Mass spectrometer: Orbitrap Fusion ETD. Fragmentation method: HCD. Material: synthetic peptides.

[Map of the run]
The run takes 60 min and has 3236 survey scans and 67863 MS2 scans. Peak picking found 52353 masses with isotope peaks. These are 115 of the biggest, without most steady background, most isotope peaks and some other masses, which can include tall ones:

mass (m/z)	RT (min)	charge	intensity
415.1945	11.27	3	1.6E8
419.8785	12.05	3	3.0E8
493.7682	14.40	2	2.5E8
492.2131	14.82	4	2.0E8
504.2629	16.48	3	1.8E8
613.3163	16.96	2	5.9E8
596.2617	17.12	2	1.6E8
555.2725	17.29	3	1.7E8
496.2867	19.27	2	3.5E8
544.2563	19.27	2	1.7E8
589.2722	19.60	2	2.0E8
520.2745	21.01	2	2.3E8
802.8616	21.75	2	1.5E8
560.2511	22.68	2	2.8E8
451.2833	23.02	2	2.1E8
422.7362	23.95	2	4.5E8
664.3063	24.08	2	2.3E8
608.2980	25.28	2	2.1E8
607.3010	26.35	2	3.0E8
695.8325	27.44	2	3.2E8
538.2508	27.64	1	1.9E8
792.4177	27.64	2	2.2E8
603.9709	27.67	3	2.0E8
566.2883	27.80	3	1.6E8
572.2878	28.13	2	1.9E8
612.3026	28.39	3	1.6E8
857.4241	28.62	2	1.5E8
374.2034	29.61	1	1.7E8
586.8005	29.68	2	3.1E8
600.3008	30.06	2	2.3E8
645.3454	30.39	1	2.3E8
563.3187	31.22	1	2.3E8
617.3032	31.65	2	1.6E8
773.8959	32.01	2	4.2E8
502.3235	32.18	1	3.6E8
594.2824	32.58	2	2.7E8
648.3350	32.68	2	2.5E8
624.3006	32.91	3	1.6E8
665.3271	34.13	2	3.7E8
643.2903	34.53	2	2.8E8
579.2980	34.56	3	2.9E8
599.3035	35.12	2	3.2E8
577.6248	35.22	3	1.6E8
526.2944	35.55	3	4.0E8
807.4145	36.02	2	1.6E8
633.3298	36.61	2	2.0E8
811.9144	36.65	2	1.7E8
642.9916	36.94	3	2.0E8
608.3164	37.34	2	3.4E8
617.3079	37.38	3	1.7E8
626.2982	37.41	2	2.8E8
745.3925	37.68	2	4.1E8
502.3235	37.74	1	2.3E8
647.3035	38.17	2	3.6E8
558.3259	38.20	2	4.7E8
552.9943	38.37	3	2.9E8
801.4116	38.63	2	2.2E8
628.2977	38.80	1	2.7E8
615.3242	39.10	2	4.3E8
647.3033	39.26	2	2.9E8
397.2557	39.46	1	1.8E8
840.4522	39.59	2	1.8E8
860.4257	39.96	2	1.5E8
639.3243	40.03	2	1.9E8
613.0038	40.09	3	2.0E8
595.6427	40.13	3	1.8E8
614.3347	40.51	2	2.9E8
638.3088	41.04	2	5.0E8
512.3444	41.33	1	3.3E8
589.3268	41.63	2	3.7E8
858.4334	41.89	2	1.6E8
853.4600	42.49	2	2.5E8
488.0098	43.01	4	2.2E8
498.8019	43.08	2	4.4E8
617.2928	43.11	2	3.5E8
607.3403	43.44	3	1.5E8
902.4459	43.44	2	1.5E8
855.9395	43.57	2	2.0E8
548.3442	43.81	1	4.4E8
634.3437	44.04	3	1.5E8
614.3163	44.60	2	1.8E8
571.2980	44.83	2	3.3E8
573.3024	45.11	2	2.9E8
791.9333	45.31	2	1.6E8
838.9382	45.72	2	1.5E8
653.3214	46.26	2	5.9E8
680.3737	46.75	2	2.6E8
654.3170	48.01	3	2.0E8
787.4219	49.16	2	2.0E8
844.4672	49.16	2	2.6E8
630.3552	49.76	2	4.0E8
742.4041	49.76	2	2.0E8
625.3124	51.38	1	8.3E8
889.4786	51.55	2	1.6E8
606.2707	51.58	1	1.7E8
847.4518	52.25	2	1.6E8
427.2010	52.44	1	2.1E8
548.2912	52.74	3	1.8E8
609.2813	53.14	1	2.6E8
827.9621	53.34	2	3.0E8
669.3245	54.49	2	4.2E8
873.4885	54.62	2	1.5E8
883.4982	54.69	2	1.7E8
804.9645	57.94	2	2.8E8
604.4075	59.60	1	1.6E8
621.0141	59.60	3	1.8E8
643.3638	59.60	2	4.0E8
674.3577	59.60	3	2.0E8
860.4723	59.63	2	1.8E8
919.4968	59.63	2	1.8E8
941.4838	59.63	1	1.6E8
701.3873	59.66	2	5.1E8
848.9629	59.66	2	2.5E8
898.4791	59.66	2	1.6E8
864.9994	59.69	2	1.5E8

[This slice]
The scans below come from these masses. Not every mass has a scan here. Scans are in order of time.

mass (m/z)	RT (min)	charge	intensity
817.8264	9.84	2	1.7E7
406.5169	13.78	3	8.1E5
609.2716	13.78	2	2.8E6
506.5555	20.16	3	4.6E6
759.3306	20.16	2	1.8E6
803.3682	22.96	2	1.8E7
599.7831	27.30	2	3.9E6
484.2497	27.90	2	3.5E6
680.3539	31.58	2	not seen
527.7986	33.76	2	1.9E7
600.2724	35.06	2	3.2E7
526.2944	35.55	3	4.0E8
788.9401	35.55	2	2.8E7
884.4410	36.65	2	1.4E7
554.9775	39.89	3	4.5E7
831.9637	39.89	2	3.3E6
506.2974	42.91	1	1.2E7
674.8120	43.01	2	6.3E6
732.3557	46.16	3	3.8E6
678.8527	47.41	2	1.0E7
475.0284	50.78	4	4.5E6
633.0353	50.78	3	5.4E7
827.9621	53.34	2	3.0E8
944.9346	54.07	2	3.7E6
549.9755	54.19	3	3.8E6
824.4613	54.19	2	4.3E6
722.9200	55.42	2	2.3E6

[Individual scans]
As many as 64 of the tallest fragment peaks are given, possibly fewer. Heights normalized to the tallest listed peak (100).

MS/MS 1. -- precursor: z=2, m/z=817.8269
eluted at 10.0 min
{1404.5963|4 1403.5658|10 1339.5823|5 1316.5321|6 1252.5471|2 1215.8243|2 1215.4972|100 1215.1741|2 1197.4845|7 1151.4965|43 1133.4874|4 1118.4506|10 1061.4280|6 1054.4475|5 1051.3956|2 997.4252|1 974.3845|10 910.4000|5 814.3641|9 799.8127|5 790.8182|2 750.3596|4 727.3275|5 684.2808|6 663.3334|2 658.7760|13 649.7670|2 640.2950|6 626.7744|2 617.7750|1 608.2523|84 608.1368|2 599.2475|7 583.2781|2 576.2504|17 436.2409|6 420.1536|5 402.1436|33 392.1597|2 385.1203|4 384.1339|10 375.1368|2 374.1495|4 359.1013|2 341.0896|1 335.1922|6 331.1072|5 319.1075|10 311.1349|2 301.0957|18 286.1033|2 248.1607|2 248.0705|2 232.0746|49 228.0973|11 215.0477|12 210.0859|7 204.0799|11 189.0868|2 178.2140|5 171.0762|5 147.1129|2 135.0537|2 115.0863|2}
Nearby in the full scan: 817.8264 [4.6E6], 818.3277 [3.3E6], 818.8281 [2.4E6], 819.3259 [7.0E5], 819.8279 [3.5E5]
Assignments:
ion	m/z
y12	1215.4972
y12²⁺	608.2523
b2	232.0746
y12-CH4SO	1151.4965
b4-H2O	402.1436
b3-H2O	301.0957
y12-CH4SO²⁺	576.2504
y13²⁺	658.7760
a2	204.0799
y9	974.3845
y11	1118.4506
b3	319.1075
y14	1403.5658
y8	814.3641
y12-H2O²⁺	599.2475
y12-H2O	1197.4845
y10	1061.4280
y13	1316.5321
y6	640.2950
y4	436.2409
y3	335.1922
ST-H2O internal	171.0762
y7	727.3275
y9-CH4SO	910.4000
y14-CH4SO	1339.5823
b4	420.1536
y11-CH4SO	1054.4475
y8-CH4SO	750.3596
y1	147.1129
ST internal	189.0868
y13-CH4SO²⁺	626.7744
y13-CH4SO	1252.5471
y2	248.1607
y7-CH4SO	663.3334
C[+57.0215]S internal	248.0705
y13-H2O²⁺	649.7670
a4	392.1597
y5	583.2781
y10-CH4SO	997.4252
Candidate: AC[+57.0215]STPGSC[+57.0215]SSGM[+15.9949]TSTK - high

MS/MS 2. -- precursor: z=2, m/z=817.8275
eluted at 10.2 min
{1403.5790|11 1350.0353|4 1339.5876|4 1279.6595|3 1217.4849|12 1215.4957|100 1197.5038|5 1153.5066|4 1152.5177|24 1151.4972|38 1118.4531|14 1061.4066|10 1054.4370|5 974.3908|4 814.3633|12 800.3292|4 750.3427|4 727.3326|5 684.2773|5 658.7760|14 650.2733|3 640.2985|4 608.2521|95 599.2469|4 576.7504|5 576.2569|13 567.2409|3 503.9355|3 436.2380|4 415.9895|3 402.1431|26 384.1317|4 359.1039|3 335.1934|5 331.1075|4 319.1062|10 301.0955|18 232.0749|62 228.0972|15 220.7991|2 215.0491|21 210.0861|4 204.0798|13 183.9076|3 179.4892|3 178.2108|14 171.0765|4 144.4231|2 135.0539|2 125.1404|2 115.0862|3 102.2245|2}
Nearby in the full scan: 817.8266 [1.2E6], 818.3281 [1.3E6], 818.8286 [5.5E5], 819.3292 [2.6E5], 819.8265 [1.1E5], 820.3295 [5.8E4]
The same precursor as scan 1 and at about the same time. The peaks in common include scan 1's y8, y9, y10, y11, y12, y12²⁺, y13²⁺ and y14.
Assignments:
ion	m/z
y12	1215.4957
y12²⁺	608.2521
b2	232.0749
y12-CH4SO	1151.4972
b4-H2O	402.1431
y12-CH4SO 13C	1152.5177
b3-H2O	301.0955
y11	1118.4531
y13²⁺	658.7760
a2	204.0798
y12-CH4SO²⁺	576.2569
y8	814.3633
y14	1403.5790
b3	319.1062
y10	1061.4066
y7	727.3326
y3	335.1934
y12-H2O	1197.5038
y11-CH4SO	1054.4370
y12-CH4SO²⁺ 13C	576.7504
y6	640.2985
y12-H2O²⁺	599.2469
y9	974.3908
y12-CH4SO 13C2	1153.5066
y4	436.2380
y14-CH4SO	1339.5876
y13-NH3²⁺	650.2733
Candidate: AC[+57.0215]STPGSC[+57.0215]SSGM[+15.9949]TSTK - high

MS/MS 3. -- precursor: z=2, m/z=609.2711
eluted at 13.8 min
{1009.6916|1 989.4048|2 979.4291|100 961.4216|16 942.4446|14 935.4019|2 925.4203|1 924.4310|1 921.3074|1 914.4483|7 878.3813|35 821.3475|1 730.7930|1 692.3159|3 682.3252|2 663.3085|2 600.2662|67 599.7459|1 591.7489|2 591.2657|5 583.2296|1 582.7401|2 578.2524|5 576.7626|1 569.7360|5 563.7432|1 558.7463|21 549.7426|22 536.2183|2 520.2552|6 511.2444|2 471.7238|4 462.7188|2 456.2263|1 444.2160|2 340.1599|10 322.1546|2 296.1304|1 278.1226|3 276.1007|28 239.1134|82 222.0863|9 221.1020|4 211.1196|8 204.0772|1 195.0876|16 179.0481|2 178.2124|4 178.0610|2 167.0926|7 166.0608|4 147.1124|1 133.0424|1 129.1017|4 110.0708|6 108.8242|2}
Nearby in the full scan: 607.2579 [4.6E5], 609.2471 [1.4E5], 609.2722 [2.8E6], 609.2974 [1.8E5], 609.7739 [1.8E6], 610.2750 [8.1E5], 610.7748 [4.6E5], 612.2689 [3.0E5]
Assignments:
ion	m/z
y8	979.4291
b2	239.1134
precursor-H2O²⁺	600.2662
y7	878.3813
y2	276.1007
y9-H2O²⁺	549.7426
y9²⁺	558.7463
y8-H2O	961.4216
b8	942.4446
b3	340.1599
a2	211.1196
a8	914.4483
b9²⁺	520.2552
imm(H)	110.0708
b8²⁺	471.7238
b2-H2O	221.1020
HTG-H2O internal	278.1226
y5	692.3159
TGER internal	444.2160
y1	179.0481
b8-H2O²⁺	462.7188
b9-H2O²⁺	511.2444
b6	682.3252
y4	536.2183
b8-NH3	925.4203
b8-H2O	924.4310
imm(C(cam))	133.0424
HTG internal	296.1304
Candidate: THTGERPYPC[+57.0215] - high

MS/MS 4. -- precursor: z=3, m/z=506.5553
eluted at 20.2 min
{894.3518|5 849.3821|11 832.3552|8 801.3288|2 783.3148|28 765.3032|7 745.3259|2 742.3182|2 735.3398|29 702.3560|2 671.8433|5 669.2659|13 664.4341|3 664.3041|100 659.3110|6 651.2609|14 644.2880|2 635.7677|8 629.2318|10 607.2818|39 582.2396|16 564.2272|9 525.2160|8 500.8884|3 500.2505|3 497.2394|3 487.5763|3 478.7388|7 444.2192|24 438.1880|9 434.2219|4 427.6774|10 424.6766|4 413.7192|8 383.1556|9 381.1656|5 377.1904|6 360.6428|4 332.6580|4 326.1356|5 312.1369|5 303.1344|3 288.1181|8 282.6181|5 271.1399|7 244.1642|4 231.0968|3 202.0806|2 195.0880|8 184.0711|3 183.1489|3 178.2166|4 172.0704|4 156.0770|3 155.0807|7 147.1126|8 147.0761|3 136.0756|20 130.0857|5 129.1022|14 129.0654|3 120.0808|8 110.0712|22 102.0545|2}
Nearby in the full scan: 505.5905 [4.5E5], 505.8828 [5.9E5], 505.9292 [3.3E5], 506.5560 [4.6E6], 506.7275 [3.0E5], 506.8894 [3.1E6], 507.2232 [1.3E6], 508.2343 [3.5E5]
Assignments:
ion	m/z
y6	664.3041
y5	607.2818
y7	735.3398
b8	783.3148
y4	444.2192
imm(H)	110.0712
imm(Y)	136.0756
b6	582.2396
b7-H2O	651.2609
b7	669.2659
y8	849.3821
b9²⁺	427.6774
b4	438.1880
b8-H2O²⁺	383.1556
b6-H2O	564.2272
y8-NH3	832.3552
b2	195.0880
b5	525.2160
y3	288.1181
b13-NH3²⁺	635.7677
b8-H2O	765.3032
GP internal	155.0807
GYR internal	377.1904
b3	381.1656
b10-NH3	894.3518
b6-H2O²⁺	282.6181
b7-H2O²⁺	326.1356
y6²⁺	332.6580
y2	231.0968
AG internal	129.0654
SN-H2O internal	184.0711
SN internal	202.0806
b13²⁺	644.2880
Candidate: HGWGSGSNAGYRGPD - high

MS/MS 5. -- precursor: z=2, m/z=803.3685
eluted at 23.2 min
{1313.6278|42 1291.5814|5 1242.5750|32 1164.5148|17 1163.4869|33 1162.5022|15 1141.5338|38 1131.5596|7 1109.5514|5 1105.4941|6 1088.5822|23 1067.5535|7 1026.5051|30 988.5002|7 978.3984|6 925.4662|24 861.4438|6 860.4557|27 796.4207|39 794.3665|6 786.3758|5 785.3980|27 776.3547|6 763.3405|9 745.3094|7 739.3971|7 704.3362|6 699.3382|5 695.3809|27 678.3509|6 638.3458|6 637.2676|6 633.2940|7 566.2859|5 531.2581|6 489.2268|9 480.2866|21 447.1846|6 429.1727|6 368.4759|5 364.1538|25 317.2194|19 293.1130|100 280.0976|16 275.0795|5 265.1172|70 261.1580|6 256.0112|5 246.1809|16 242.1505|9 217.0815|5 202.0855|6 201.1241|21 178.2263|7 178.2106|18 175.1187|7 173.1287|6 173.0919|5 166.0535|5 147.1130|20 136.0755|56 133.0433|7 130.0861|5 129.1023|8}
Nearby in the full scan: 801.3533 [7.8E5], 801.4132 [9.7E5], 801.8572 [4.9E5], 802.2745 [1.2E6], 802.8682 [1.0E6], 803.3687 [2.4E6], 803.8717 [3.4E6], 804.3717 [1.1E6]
Assignments:
ion	m/z
b2	293.1130
a2	265.1172
imm(Y)	136.0755
y13	1313.6278
y8	796.4207
y11	1141.5338
y12	1242.5750
y10	1026.5051
y7	695.3809
b3	364.1538
y9	925.4662
y4	480.2866
y1	147.1130
y3	317.2194
y2	246.1809
y1-H2O	129.1023
b4-H2O	447.1846
precursor-H2O²⁺	794.3665
y6	638.3458
y7-NH3	678.3509
TD internal	217.0815
AT internal	173.0919
y1-NH3	130.0861
Candidate: YEATDTETGSAYAVK - high

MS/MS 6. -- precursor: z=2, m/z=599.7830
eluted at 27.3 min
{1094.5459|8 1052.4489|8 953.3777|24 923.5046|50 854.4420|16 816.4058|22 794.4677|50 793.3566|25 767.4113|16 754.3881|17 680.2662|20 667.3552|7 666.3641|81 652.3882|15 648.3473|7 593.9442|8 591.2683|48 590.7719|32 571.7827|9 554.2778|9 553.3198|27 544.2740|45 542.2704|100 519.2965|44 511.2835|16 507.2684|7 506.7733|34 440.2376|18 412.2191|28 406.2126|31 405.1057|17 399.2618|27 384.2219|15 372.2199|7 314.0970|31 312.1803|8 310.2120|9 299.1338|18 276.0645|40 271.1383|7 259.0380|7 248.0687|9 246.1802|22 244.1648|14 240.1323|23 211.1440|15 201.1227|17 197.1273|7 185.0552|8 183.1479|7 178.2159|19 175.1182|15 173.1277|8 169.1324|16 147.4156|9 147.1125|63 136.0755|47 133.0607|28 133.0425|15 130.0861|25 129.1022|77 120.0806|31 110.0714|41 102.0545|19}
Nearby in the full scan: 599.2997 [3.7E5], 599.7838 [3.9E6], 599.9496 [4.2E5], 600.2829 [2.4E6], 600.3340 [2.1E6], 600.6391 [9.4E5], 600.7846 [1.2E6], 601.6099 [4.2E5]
Assignments:
ion	m/z
y8²⁺	542.2704
y5	666.3641
y1-H2O	129.1022
y1	147.1125
y7	923.5046
y6	794.4677
precursor-NH3²⁺	591.2683
y4	519.2965
b2	276.0645
precursor-H2O²⁺	590.7719
imm(F)	120.0806
y3	406.2126
y1-NH3	130.0861
b6	793.3566
b7	953.3777
y2	246.1802
b5	680.2662
imm(E)	102.0545
b3	405.1057
imm(C(cam))	133.0425
a2	248.0687
b8	1052.4489
Candidate: DC[+57.0215]EKFLC[+57.0215]VK - high

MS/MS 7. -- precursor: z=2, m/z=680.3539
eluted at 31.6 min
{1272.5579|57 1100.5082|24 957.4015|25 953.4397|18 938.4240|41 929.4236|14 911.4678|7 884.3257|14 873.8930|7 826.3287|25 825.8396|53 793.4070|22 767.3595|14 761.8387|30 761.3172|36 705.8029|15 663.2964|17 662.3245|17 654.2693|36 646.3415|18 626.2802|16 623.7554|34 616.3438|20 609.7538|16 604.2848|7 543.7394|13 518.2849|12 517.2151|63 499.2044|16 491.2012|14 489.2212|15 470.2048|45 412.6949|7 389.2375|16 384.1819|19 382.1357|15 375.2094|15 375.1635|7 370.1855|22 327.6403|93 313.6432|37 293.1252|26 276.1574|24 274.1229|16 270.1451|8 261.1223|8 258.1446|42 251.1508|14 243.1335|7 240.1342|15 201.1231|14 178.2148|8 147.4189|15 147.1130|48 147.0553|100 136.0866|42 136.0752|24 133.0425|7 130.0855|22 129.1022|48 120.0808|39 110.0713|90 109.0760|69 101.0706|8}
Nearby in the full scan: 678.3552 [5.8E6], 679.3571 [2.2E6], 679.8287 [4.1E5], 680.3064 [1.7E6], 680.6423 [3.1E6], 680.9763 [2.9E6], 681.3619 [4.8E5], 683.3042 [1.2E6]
Assignments: none
Candidate: unidentified

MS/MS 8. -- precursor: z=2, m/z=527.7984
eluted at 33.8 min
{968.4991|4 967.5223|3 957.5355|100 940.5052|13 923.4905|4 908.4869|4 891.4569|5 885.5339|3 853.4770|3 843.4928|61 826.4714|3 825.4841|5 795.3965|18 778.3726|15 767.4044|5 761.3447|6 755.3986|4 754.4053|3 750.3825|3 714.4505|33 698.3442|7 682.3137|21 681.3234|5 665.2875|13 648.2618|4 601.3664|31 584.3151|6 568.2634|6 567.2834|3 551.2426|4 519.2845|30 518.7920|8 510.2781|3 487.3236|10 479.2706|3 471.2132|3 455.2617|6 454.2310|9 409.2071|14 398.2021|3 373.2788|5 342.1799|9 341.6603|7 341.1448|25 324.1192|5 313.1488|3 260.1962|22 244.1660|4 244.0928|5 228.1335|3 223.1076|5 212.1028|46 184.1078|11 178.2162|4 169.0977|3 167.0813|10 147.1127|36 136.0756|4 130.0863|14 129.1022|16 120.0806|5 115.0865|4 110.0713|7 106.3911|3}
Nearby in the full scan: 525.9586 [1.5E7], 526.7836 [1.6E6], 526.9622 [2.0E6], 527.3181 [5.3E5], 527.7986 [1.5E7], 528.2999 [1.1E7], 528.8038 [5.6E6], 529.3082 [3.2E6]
Assignments:
ion	m/z
y8	957.5355
y7	843.4928
b2	212.1028
y1	147.1127
y6	714.4505
y5	601.3664
precursor-NH3²⁺	519.2845
b3	341.1448
y2	260.1962
b6	682.3137
b7	795.3965
y1-H2O	129.1022
b7-NH3	778.3726
y1-NH3	130.0863
b6-NH3	665.2875
y8-NH3	940.5052
a2	184.1078
y4	487.3236
b4	454.2310
LNN internal	342.1799
precursor-H2O²⁺	518.7920
LNNL internal	455.2617
b3-NH3	324.1192
y7-H2O	825.4841
y3	373.2788
a7	767.4044
b8-NH3	891.4569
NE internal	244.0928
b5-NH3	551.2426
b8	908.4869
y4²⁺	244.1660
NELN internal	471.2132
y8²⁺	479.2706
LN internal	228.1335
a3	313.1488
y7-NH3	826.4714
Candidate: PNELNNLIK - high

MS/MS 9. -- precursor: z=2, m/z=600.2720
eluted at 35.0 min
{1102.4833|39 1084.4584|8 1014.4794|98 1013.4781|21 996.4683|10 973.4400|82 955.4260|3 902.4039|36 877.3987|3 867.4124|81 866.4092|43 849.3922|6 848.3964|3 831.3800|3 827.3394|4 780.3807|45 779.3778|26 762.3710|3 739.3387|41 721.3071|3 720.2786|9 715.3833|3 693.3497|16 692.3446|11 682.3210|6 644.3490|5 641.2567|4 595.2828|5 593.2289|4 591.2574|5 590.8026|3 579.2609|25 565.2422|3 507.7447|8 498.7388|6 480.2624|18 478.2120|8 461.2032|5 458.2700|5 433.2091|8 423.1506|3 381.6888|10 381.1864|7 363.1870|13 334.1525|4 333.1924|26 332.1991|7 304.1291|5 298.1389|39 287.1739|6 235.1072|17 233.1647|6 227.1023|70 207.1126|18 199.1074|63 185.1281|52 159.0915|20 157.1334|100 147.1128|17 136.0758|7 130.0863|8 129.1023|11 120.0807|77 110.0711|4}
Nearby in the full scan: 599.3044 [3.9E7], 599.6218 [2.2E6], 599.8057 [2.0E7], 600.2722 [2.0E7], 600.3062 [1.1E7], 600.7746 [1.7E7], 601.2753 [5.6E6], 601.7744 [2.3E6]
Assignments:
ion	m/z
y8	973.4400
imm(F)	120.0807
b2	227.1023
a2	199.1074
y6	739.3387
y9	1102.4833
b3	298.1389
y7	902.4039
y2	333.1924
imm(W)	159.0915
AY-CO internal	207.1126
y3	480.2624
AY internal	235.1072
y1	147.1128
y1-H2O	129.1023
b7	720.2786
a4	433.2091
y1-NH3	130.0863
imm(Y)	136.0758
y5	682.3210
b4	461.2032
y4	595.2828
FW internal	334.1525
YGSD internal	423.1506
y8-H2O	955.4260
Candidate: PEAYGSDFWK - high

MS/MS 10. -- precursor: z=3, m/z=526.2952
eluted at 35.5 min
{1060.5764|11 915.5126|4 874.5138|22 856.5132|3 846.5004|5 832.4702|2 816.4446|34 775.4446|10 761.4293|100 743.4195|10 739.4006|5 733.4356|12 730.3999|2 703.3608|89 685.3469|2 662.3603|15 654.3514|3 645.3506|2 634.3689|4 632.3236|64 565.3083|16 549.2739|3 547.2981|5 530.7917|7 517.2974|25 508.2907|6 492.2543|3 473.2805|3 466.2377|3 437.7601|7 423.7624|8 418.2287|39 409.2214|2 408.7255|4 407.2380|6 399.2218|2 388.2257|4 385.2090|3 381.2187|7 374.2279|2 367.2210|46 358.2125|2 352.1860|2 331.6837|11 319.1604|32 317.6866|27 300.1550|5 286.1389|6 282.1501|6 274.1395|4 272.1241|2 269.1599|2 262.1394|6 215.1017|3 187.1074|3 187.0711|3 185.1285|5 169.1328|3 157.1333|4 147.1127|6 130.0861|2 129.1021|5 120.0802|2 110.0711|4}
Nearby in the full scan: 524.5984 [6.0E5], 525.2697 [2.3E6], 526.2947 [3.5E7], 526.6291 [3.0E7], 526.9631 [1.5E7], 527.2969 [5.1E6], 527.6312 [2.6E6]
Assignments:
ion	m/z
b8	761.4293
y7	703.3608
y6	632.3236
y4	418.2287
y8	816.4446
y3	319.1604
y5	517.2974
b9	874.5138
b6	565.3083
b7	662.3603
a8	733.4356
b7²⁺	331.6837
b11	1060.5764
b8-H2O	743.4195
b9²⁺	437.7601
b11²⁺	530.7917
b8²⁺	381.2187
ADV internal	286.1389
y2	262.1394
b5	508.2907
b4	407.2380
y1	147.1127
y15²⁺	739.4006
LAD internal	300.1550
LA internal	185.1285
a2	129.1021
b6-H2O	547.2981
LA-CO internal	157.1333
y8²⁺	408.7255
y9	915.5126
a7	634.3689
imm(H)	110.0711
DV-CO internal	187.1074
DV internal	215.1017
ADVV internal	385.2090
b10²⁺	473.2805
y13²⁺	654.3514
AD internal	187.0711
VGD internal	272.1241
y13-H2O²⁺	645.3506
y1-NH3	130.0861
GIHT internal	409.2214
y15-H2O²⁺	730.3999
y7²⁺	352.1860
VLAD internal	399.2218
y7-H2O	685.3469
Candidate: VGIHTGPVLADVVGDK - high

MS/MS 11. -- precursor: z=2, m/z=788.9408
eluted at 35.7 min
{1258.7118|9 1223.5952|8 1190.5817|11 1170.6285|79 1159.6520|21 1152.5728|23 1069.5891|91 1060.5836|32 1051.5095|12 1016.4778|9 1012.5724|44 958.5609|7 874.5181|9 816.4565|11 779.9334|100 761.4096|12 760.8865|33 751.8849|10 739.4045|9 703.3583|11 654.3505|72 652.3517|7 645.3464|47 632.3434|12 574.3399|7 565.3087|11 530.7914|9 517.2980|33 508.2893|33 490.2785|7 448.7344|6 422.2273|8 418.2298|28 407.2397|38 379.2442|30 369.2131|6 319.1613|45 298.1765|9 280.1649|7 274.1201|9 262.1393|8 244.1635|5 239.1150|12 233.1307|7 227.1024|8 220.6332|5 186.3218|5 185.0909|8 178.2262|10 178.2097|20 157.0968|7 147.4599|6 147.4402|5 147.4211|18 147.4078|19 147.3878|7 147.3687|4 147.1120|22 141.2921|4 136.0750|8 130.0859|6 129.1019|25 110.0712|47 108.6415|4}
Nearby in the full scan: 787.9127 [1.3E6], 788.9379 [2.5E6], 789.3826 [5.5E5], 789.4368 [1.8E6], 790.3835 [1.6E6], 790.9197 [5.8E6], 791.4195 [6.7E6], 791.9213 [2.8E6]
Same neutral mass as scan 10, in a different charge state and at about the same time. Recurring here: scan 10's y2, y3, y4, y5, y7, y8, y13²⁺ and y15²⁺.
Assignments:
ion	m/z
precursor-H2O²⁺	779.9334
y11	1069.5891
y12	1170.6285
y13²⁺	654.3505
imm(H)	110.0712
y13-H2O²⁺	645.3464
y3	319.1613
y10	1012.5724
b4	407.2397
b5	508.2893
y5	517.2980
b11	1060.5836
a4	379.2442
y4	418.2298
a2	129.1019
y1	147.1120
b12	1159.6520
HT internal	239.1150
y7	703.3583
b6	565.3087
y8	816.4565
y15²⁺	739.4045
b9	874.5181
b11²⁺	530.7914
b13	1258.7118
y2	262.1393
b5-H2O	490.2785
b2	157.0968
y1-NH3	130.0859
Candidate: VGIHTGPVLADVVGDK - high

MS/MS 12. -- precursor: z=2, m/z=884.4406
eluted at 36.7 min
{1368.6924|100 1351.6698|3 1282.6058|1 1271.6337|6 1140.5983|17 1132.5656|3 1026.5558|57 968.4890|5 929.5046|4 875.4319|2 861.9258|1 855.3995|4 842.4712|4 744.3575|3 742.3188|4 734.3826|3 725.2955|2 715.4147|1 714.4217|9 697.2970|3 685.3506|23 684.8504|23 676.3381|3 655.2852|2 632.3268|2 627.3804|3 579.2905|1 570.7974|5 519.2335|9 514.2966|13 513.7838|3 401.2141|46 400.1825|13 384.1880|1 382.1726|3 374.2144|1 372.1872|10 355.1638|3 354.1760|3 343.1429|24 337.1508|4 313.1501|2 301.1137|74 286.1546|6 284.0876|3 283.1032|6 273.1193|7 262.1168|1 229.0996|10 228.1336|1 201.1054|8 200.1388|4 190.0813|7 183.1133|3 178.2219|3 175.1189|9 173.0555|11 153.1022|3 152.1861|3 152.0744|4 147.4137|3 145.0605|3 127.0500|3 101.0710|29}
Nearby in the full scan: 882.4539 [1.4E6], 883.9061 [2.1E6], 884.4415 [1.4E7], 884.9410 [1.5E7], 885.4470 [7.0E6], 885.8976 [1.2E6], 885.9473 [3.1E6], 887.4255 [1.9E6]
Assignments:
ion	m/z
y12	1368.6924
b3	301.1137
y9	1026.5558
y3	401.2141
imm(Q)	101.0710
PMN internal	343.1429
y12²⁺ 13C	685.3506
y12²⁺	684.8504
y10	1140.5983
b4	400.1825
y4	514.2966
b2	173.0555
a4	372.1872
PM internal	229.0996
y1	175.1189
PM-CO internal	201.1054
a3	273.1193
y11	1271.6337
y2-H2O	286.1546
b3-H2O	283.1032
y10²⁺	570.7974
b7	742.3188
y8	929.5046
QV-CO internal	200.1388
y7	842.4712
y13²⁺	734.3826
y9²⁺	513.7838
b3-NH3	284.0876
a2	145.0605
y12-NH3²⁺	676.3381
y5	627.3804
b4-H2O	382.1726
y12-NH3	1351.6698
PSQ internal	313.1501
b7-NH3	725.2955
PMNPSQ internal	655.2852
precursor-H2O²⁺	875.4319
y3-NH3	384.1880
QV internal	228.1336
Candidate: GDQVPMNPSQSLLPER - high

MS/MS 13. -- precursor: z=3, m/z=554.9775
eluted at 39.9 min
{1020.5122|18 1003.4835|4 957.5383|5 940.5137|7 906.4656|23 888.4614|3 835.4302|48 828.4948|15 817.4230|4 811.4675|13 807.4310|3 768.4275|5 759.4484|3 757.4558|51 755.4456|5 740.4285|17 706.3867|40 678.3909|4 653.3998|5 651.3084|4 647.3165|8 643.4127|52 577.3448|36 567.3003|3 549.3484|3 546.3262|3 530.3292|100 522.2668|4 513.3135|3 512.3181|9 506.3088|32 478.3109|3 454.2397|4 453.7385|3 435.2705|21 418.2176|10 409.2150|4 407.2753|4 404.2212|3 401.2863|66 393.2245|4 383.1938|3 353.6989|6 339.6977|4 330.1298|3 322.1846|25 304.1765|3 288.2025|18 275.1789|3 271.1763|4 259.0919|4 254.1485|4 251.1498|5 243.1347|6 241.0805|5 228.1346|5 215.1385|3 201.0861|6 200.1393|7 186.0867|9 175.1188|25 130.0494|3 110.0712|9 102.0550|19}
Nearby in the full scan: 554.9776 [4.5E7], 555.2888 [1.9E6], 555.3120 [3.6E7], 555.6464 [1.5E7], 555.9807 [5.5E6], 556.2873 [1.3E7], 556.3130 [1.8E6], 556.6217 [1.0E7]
Assignments:
ion	m/z
y4	530.3292
y3	401.2863
y5	643.4127
y6	757.4558
b8	835.4302
b7	706.3867
b6	577.3448
b5	506.3088
b3	322.1846
y1	175.1188
b9	906.4656
b4	435.2705
imm(E)	102.0550
b10	1020.5122
y2	288.2025
y6-NH3	740.4285
y7	828.4948
y7-NH3	811.4675
b8²⁺	418.2176
y4-H2O	512.3181
imm(H)	110.0712
AN internal	186.0867
NL-CO internal	200.1393
y8-NH3	940.5137
AE internal	201.0861
b7²⁺	353.6989
LE internal	243.1347
y8	957.5383
LH internal	251.1498
NL internal	228.1346
EE-H2O internal	241.0805
a7	678.3909
b8-H2O	817.4230
HLAA internal	393.2245
b8-H2O²⁺	409.2150
y2-NH3	271.1763
b10-NH3	1003.4835
a4	407.2753
EE internal	259.0919
a8	807.4310
b9-H2O	888.4614
b11²⁺	567.3003
y4-H2O 13C	513.3135
b3-H2O	304.1765
a5	478.3109
b9²⁺	453.7385
a6	549.3484
AEE internal	330.1298
LE-CO internal	215.1385
Candidate: ALHLAAEEANLELIR - high

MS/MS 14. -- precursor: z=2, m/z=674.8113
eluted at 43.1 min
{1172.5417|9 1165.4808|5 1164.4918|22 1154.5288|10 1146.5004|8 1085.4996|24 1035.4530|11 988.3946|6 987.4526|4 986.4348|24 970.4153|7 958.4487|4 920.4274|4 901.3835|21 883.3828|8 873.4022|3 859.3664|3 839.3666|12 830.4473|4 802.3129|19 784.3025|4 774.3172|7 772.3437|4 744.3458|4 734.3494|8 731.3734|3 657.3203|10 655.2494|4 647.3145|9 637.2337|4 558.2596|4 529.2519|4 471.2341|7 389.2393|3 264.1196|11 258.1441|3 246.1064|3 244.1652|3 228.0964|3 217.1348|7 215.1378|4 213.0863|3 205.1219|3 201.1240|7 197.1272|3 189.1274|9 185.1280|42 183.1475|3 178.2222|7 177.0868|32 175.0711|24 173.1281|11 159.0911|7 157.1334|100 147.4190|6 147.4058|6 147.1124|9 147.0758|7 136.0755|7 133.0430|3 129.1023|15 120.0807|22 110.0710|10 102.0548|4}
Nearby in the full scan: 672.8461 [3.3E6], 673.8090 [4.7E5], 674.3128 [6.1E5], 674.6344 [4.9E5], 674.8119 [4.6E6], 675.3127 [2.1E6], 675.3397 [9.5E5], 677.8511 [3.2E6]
Assignments:
ion	m/z
a2	157.1334
b2	185.1280
y2	177.0868
b8	986.4348
b9	1085.4996
SS internal	175.0711
y10	1164.4918
imm(F)	120.0807
b7	839.3666
y3	264.1196
y9	1035.4530
imm(H)	110.0710
b10-H2O	1154.5288
b10	1172.5417
y6	647.3145
y7	734.3494
SHFV internal	471.2341
imm(W)	159.0911
SS-CO internal	147.0758
y10 13C	1165.4808
a8	958.4487
imm(E)	102.0548
y8	920.4274
b8 13C	987.4526
y3-H2O	246.1064
Candidate: AIEDWSHFVSSA - high

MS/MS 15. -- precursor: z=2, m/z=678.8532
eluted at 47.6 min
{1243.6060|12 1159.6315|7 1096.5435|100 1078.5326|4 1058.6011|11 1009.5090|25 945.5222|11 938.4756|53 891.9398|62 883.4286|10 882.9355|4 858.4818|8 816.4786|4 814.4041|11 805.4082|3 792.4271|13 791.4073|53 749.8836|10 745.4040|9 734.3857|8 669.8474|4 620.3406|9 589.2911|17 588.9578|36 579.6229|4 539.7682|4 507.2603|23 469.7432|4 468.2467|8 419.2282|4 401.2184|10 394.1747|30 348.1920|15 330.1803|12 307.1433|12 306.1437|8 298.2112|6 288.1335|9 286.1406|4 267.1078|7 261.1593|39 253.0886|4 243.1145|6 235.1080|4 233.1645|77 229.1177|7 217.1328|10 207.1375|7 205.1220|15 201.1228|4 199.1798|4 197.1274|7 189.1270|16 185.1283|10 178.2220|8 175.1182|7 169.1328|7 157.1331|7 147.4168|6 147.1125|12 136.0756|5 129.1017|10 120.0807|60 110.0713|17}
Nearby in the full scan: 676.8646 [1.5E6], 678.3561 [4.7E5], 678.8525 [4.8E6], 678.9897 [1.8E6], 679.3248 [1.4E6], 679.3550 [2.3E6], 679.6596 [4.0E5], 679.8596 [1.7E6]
Assignments:
ion	m/z
y10	1096.5435
a2	233.1645
imm(F)	120.0807
y8	938.4756
y7	791.4073
b2	261.1593
y3	394.1747
y9	1009.5090
y4	507.2603
b3	348.1920
y1	147.1125
y2	307.1433
y11	1243.6060
b3-H2O	330.1803
b9-H2O	945.5222
y1-H2O	129.1017
b4-H2O	401.2184
y5	620.3406
FSA-H2O internal	288.1335
y6	734.3857
FSA internal	306.1437
y10-H2O²⁺	539.7682
LS internal	201.1228
y10-H2O	1078.5326
FS internal	235.1080
y8²⁺	469.7432
precursor-H2O²⁺	669.8474
b4	419.2282
Candidate: IFSAFGNILSC[+57.0215]K - low / LFSAFGNILSC[+57.0215]K - low

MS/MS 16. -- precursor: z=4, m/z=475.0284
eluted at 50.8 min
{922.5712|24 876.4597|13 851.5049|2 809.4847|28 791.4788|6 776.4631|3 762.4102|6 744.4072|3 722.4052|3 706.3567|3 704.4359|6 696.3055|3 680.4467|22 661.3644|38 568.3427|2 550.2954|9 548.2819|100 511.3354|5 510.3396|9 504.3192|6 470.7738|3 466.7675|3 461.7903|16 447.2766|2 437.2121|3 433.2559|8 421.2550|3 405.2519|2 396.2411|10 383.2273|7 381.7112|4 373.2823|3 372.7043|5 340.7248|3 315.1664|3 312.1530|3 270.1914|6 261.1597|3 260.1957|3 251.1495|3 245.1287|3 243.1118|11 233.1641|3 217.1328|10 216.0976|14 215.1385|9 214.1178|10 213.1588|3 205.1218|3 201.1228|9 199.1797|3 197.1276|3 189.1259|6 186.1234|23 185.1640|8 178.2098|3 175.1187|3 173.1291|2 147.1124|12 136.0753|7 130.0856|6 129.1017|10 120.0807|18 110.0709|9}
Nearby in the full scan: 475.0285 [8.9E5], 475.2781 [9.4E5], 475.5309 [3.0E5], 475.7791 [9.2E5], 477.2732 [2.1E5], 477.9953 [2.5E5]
Assignments:
ion	m/z
b4	548.2819
b5	661.3644
y7	809.4847
y8	922.5712
NV-CO internal	186.1234
y6	680.4467
y8²⁺	461.7903
TN internal	216.0976
b7	876.4597
y1	147.1124
NV internal	214.1178
y7-H2O²⁺	396.2411
b3²⁺	217.1328
y1-H2O	129.1017
imm(H)	110.0709
y4	510.3396
IT internal	215.1385
VL-CO internal	185.1640
b3	433.2559
imm(Y)	136.0753
b2	270.1914
y7-H2O	791.4788
y1-NH3	130.0856
b6	762.4102
b6-H2O²⁺	372.7043
y4 13C	511.3354
b6²⁺	381.7112
b6-H2O	744.4072
GIHL internal	421.2550
TNV internal	315.1664
IH internal	251.1495
y2	260.1957
precursor-NH3⁴⁺	470.7738
y6²⁺	340.7248
EGIH internal	437.2121
y3	373.2823
IT-H2O internal	197.1276
VL internal	213.1588
y10²⁺	568.3427
y7²⁺	405.2519
Candidate: RIYDITNVLEGIHLIK - high

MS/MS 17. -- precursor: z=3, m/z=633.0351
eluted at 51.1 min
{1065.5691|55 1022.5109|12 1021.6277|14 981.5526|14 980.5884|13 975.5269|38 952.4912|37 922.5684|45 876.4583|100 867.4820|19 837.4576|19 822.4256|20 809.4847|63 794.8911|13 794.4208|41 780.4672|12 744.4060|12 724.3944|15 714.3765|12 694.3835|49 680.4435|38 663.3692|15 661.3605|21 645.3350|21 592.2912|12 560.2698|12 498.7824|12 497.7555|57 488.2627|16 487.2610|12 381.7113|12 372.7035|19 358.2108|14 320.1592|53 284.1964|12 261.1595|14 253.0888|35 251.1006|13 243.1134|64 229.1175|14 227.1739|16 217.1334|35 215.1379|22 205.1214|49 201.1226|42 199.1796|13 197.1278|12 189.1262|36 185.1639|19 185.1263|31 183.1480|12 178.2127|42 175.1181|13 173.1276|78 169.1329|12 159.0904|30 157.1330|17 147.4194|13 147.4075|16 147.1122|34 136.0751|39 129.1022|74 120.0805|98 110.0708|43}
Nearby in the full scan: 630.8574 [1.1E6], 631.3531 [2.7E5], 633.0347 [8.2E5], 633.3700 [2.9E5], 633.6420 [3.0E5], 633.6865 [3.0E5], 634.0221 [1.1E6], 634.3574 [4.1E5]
The same neutral mass as scan 16, in a different charge state and at about the same time. Recurring here: scan 16's b3²⁺, b5, b6²⁺, b7, y1, y6, y7 and y8.
Assignments:
ion	m/z
b7	876.4583
y1-H2O	129.1022
y7	809.4847
b12²⁺	694.3835
y8	922.5684
imm(H)	110.0708
imm(Y)	136.0751
y6	680.4435
b8	975.5269
b3²⁺	217.1334
y1	147.1122
b5	661.3605
b6-H2O²⁺	372.7035
b15-NH3²⁺	867.4820
b8²⁺	488.2627
y13-NH3²⁺	724.3944
y9	1021.6277
b6²⁺	381.7113
b6-H2O	744.4060
Candidate: RIYDITNVLEGIHLIK - high

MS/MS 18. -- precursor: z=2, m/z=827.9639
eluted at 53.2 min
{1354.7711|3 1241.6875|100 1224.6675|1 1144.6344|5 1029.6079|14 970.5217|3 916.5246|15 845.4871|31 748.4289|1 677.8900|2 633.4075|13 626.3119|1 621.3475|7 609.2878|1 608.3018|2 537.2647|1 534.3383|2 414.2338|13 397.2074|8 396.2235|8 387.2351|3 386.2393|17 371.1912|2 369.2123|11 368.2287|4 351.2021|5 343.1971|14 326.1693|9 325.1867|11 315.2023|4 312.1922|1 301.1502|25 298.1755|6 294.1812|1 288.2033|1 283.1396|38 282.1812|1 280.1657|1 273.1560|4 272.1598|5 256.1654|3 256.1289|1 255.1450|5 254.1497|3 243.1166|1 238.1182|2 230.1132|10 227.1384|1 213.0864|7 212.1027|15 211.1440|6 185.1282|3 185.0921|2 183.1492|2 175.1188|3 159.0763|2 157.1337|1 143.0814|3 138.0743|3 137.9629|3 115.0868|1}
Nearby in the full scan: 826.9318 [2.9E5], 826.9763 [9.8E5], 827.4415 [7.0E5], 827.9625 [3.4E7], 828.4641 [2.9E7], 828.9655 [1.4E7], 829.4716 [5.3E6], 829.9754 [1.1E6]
Assignments:
ion	m/z
y11	1241.6875
b4-H2O	283.1396
y7	845.4871
b4	301.1502
a5	386.2393
b3-H2O	212.1027
y8	916.5246
y9	1029.6079
ASAL internal	343.1971
b5	414.2338
y5	633.4075
SALP internal	369.2123
b3	230.1132
LPD internal	326.1693
b5-H2O	396.2235
ALPD internal	397.2074
y11²⁺	621.3475
PD internal	213.0864
LP internal	211.1440
SAL internal	272.1598
y10	1144.6344
a4	273.1560
b2	143.0814
y12	1354.7711
AL internal	185.1282
SAL-H2O internal	254.1497
y1	175.1188
LP-CO internal	183.1492
AS internal	159.0763
y4	534.3383
PD-CO internal	185.0921
y12²⁺	677.8900
b7-H2O	608.3018
y11-NH3	1224.6675
y2	288.2033
a2	115.0868
b7	626.3119
AL-CO internal	157.1337
y6	748.4289
ALP internal	282.1812
PDLAPD internal	609.2878
Candidate: AASALPDLAPDVFVLR - high

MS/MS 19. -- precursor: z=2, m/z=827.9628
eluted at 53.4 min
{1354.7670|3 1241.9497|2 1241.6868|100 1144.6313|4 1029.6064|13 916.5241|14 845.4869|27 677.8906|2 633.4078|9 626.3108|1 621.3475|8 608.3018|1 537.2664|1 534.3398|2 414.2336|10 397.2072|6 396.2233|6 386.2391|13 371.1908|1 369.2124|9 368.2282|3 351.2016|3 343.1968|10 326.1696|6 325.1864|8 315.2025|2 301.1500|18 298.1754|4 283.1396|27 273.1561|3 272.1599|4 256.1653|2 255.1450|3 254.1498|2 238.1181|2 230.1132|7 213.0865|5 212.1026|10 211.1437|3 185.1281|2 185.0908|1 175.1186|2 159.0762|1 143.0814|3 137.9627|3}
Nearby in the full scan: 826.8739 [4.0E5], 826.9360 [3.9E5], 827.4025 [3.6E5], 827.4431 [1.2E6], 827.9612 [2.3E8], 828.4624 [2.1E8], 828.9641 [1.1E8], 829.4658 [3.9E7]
The same precursor as scan 18 and at about the same time. Recurring here: scan 18's y7, y8, y9, y10, y11, y11²⁺, y12 and y12²⁺.
Assignments:
ion	m/z
y11	1241.6868
b4-H2O	283.1396
y7	845.4869
b4	301.1500
y8	916.5241
a5	386.2391
y9	1029.6064
b5	414.2336
b3-H2O	212.1026
ASAL internal	343.1968
y5	633.4078
SALP internal	369.2124
y11²⁺	621.3475
b3	230.1132
LPD internal	326.1696
b5-H2O	396.2233
ALPD internal	397.2072
PD internal	213.0865
y10	1144.6313
SAL internal	272.1599
LP internal	211.1437
a4	273.1561
b2	143.0814
y12	1354.7670
y12²⁺	677.8906
AL internal	185.1281
SAL-H2O internal	254.1498
y1	175.1186
y4	534.3398
PD-CO internal	185.0908
AS internal	159.0762
b7-H2O	608.3018
b7	626.3108
Candidate: AASALPDLAPDVFVLR - high

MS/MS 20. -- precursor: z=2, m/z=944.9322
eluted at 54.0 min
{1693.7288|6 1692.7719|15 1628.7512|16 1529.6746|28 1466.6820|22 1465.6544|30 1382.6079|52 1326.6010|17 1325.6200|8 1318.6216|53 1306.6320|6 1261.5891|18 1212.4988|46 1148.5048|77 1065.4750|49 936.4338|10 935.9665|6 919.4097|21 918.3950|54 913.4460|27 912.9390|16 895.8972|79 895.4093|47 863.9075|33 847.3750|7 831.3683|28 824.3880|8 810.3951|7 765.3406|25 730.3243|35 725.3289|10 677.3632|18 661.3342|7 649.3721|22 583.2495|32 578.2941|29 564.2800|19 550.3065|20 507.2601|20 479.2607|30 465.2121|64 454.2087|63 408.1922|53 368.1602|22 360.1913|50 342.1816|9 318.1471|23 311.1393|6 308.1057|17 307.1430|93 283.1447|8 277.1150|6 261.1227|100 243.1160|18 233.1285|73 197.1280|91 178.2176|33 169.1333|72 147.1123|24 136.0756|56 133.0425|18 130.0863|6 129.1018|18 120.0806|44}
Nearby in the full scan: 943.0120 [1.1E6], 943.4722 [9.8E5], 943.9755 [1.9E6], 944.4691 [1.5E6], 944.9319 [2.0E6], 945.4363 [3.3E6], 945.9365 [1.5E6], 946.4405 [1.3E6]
Assignments:
ion	m/z
PY internal	261.1227
y2	307.1430
b2	197.1280
y14²⁺ 13C	895.8972
y9-CH4SO	1148.5048
PY-CO internal	233.1285
a2	169.1333
PYFG internal	465.2121
y3	454.2087
imm(Y)	136.0756
y7	918.3950
PYF internal	408.1922
y11-CH4SO	1318.6216
y11	1382.6079
b3	360.1913
y8	1065.4750
y14²⁺	895.4093
y9	1212.4988
imm(F)	120.0806
y5	730.3243
y4	583.2495
a4	479.2607
PYFGI internal	578.2941
y6	831.3683
y12	1529.6746
precursor-CH4SO²⁺ 13C	913.4460
y12²⁺	765.3406
y1	147.1123
GIM[+15.9949] internal	318.1471
a6	649.3721
YFG internal	368.1602
y7 13C	919.4097
b4	507.2601
b5	564.2800
imm(C(cam))	133.0425
y10-CH4SO	1261.5891
y1-H2O	129.1018
b6	677.3632
FC[+57.0215] internal	308.1057
precursor-CH4SO²⁺	912.9390
y13-CH4SO	1628.7512
precursor-NH3²⁺	936.4338
PYFGIM[+15.9949] internal	725.3289
b3-H2O	342.1816
YF-CO internal	283.1447
b7	824.3880
FE internal	277.1150
YF internal	311.1393
y1-NH3	130.0863
b11	1306.6320
Candidate: VPYFGIM[+15.9949]FSTFEFC[+57.0215]K - high

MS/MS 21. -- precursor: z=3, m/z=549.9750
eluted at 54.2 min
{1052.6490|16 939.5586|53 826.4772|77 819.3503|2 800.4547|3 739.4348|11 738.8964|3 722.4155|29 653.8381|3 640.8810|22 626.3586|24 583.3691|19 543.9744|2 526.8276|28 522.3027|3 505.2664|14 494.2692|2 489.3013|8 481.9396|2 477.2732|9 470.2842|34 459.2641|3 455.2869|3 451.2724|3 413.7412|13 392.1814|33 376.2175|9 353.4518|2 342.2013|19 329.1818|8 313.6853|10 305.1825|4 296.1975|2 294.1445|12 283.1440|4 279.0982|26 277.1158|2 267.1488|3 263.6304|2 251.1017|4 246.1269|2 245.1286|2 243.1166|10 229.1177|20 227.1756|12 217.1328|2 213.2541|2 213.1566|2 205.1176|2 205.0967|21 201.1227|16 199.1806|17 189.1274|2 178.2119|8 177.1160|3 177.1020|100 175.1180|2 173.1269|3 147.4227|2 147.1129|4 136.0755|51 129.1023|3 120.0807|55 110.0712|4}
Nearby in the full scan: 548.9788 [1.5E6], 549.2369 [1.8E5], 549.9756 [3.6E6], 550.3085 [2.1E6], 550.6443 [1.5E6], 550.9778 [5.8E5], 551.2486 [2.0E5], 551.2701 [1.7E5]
Assignments:
ion	m/z
a2	177.1020
y8	826.4772
imm(F)	120.0807
y9	939.5586
imm(Y)	136.0755
y9²⁺	470.2842
YDL internal	392.1814
y13²⁺	722.4155
y10²⁺	526.8276
YD internal	279.0982
y6	626.3586
y12²⁺	640.8810
b2	205.0967
DL internal	229.1177
DLL internal	342.2013
y11²⁺	583.3691
LL-CO internal	199.1806
y2-NH3	201.1227
y10	1052.6490
YDLL internal	505.2664
y8²⁺	413.7412
LL internal	227.1756
y7	739.4348
y6²⁺	313.6853
y4	376.2175
y5	489.3013
YD-CO internal	251.1017
imm(H)	110.0712
y1	147.1129
y3	305.1825
y1-H2O	129.1023
DLLI internal	455.2869
ISIH internal	451.2724
precursor-H2O³⁺	543.9744
y13³⁺	481.9396
Candidate: GFYDLLISIHLASAK - high

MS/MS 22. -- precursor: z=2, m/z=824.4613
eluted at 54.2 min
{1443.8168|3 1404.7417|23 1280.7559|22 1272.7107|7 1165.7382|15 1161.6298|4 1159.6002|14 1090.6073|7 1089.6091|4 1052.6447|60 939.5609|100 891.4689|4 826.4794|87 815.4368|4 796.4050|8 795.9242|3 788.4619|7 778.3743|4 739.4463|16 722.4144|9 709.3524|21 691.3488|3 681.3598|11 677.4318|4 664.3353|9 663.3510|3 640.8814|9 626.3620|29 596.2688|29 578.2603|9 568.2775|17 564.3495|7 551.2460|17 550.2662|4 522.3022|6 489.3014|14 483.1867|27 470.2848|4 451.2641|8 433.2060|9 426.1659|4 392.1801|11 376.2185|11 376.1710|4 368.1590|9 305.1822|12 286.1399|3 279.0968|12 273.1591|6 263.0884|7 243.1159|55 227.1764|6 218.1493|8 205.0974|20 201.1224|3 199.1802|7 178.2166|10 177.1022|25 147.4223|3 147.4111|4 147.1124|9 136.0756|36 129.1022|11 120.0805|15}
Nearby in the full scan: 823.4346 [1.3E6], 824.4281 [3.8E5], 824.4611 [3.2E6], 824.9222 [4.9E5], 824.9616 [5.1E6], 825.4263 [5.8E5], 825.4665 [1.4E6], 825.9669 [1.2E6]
The same neutral mass as scan 21, at another charge and at about the same time. The peaks in common include scan 21's y6, y7, y8, y9, y9²⁺, y10, y12²⁺ and y13²⁺.
Assignments:
ion	m/z
y9	939.5609
y8	826.4794
y10	1052.6447
imm(Y)	136.0756
y6	626.3620
b5	596.2688
b4	483.1867
a2	177.1022
y12	1280.7559
b6	709.3524
b2	205.0974
a5	568.2775
y7	739.4463
imm(F)	120.0805
y11	1165.7382
b10	1159.6002
y5	489.3014
YD internal	279.0968
y3	305.1822
y1-H2O	129.1022
YDL internal	392.1801
y4	376.2185
a6	681.3598
b3	368.1590
y1	147.1124
b5-H2O	578.2603
y13²⁺	722.4144
y12²⁺	640.8814
ISIH internal	451.2641
y2	218.1493
LL-CO internal	199.1802
b11	1272.7107
LL internal	227.1764
FYD internal	426.1659
b8-H2O	891.4689
y9²⁺	470.2848
y2-NH3	201.1224
y13	1443.8168
b6-H2O	691.3488
Candidate: GFYDLLISIHLASAK - high

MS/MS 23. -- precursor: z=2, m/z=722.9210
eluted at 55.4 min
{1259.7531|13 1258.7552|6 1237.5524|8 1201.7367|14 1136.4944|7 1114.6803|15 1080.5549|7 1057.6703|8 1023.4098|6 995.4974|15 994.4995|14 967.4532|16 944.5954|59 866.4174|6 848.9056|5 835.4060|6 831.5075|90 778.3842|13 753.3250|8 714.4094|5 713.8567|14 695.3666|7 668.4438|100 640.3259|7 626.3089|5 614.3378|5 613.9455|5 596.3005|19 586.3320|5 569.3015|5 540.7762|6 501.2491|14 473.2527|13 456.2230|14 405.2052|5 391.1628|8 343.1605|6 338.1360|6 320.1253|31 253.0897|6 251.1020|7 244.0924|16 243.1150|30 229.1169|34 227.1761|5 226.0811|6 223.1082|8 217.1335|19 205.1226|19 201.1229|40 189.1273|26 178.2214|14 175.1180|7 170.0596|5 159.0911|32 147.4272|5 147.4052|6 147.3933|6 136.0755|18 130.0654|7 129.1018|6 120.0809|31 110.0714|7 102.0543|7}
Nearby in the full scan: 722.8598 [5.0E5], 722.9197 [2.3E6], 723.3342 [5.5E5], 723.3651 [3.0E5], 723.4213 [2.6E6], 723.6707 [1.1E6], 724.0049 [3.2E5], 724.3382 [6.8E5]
Assignments:
ion	m/z
y6	668.4438
y7	831.5075
y8	944.5954
imm(W)	159.0911
b6-H2O	596.3005
imm(Y)	136.0755
y10	1114.6803
b5	501.2491
y11	1201.7367
a5	473.2527
y9	1057.6703
y1	175.1180
y12	1258.7552
precursor-NH3²⁺	714.4094
LL internal	227.1761
a6	586.3320
b6	614.3378
Candidate: WGSGLLYPVALLR - high

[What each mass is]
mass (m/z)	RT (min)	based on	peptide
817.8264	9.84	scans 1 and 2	AC[+57.0215]STPGSC[+57.0215]SSGM[+15.9949]TSTK
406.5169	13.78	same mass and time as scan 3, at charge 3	THTGERPYPC[+57.0215]
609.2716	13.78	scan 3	THTGERPYPC[+57.0215]
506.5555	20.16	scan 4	HGWGSGSNAGYRGPD
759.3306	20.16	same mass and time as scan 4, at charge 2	HGWGSGSNAGYRGPD
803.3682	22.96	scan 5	YEATDTETGSAYAVK
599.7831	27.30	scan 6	DC[+57.0215]EKFLC[+57.0215]VK
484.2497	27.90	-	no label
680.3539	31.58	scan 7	no label
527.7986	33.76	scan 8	PNELNNLIK
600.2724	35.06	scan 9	PEAYGSDFWK
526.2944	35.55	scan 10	VGIHTGPVLADVVGDK
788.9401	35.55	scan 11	VGIHTGPVLADVVGDK
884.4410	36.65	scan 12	GDQVPMNPSQSLLPER
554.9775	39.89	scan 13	ALHLAAEEANLELIR
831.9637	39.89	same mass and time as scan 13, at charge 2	ALHLAAEEANLELIR
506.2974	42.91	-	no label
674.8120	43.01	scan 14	AIEDWSHFVSSA
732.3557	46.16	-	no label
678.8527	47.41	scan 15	IFSAFGNILSC[+57.0215]K (I or L uncertain)
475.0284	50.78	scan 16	RIYDITNVLEGIHLIK
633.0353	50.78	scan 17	RIYDITNVLEGIHLIK
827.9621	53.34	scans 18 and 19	AASALPDLAPDVFVLR
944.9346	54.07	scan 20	VPYFGIM[+15.9949]FSTFEFC[+57.0215]K
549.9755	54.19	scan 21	GFYDLLISIHLASAK
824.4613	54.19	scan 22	GFYDLLISIHLASAK
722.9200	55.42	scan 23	WGSGLLYPVALLR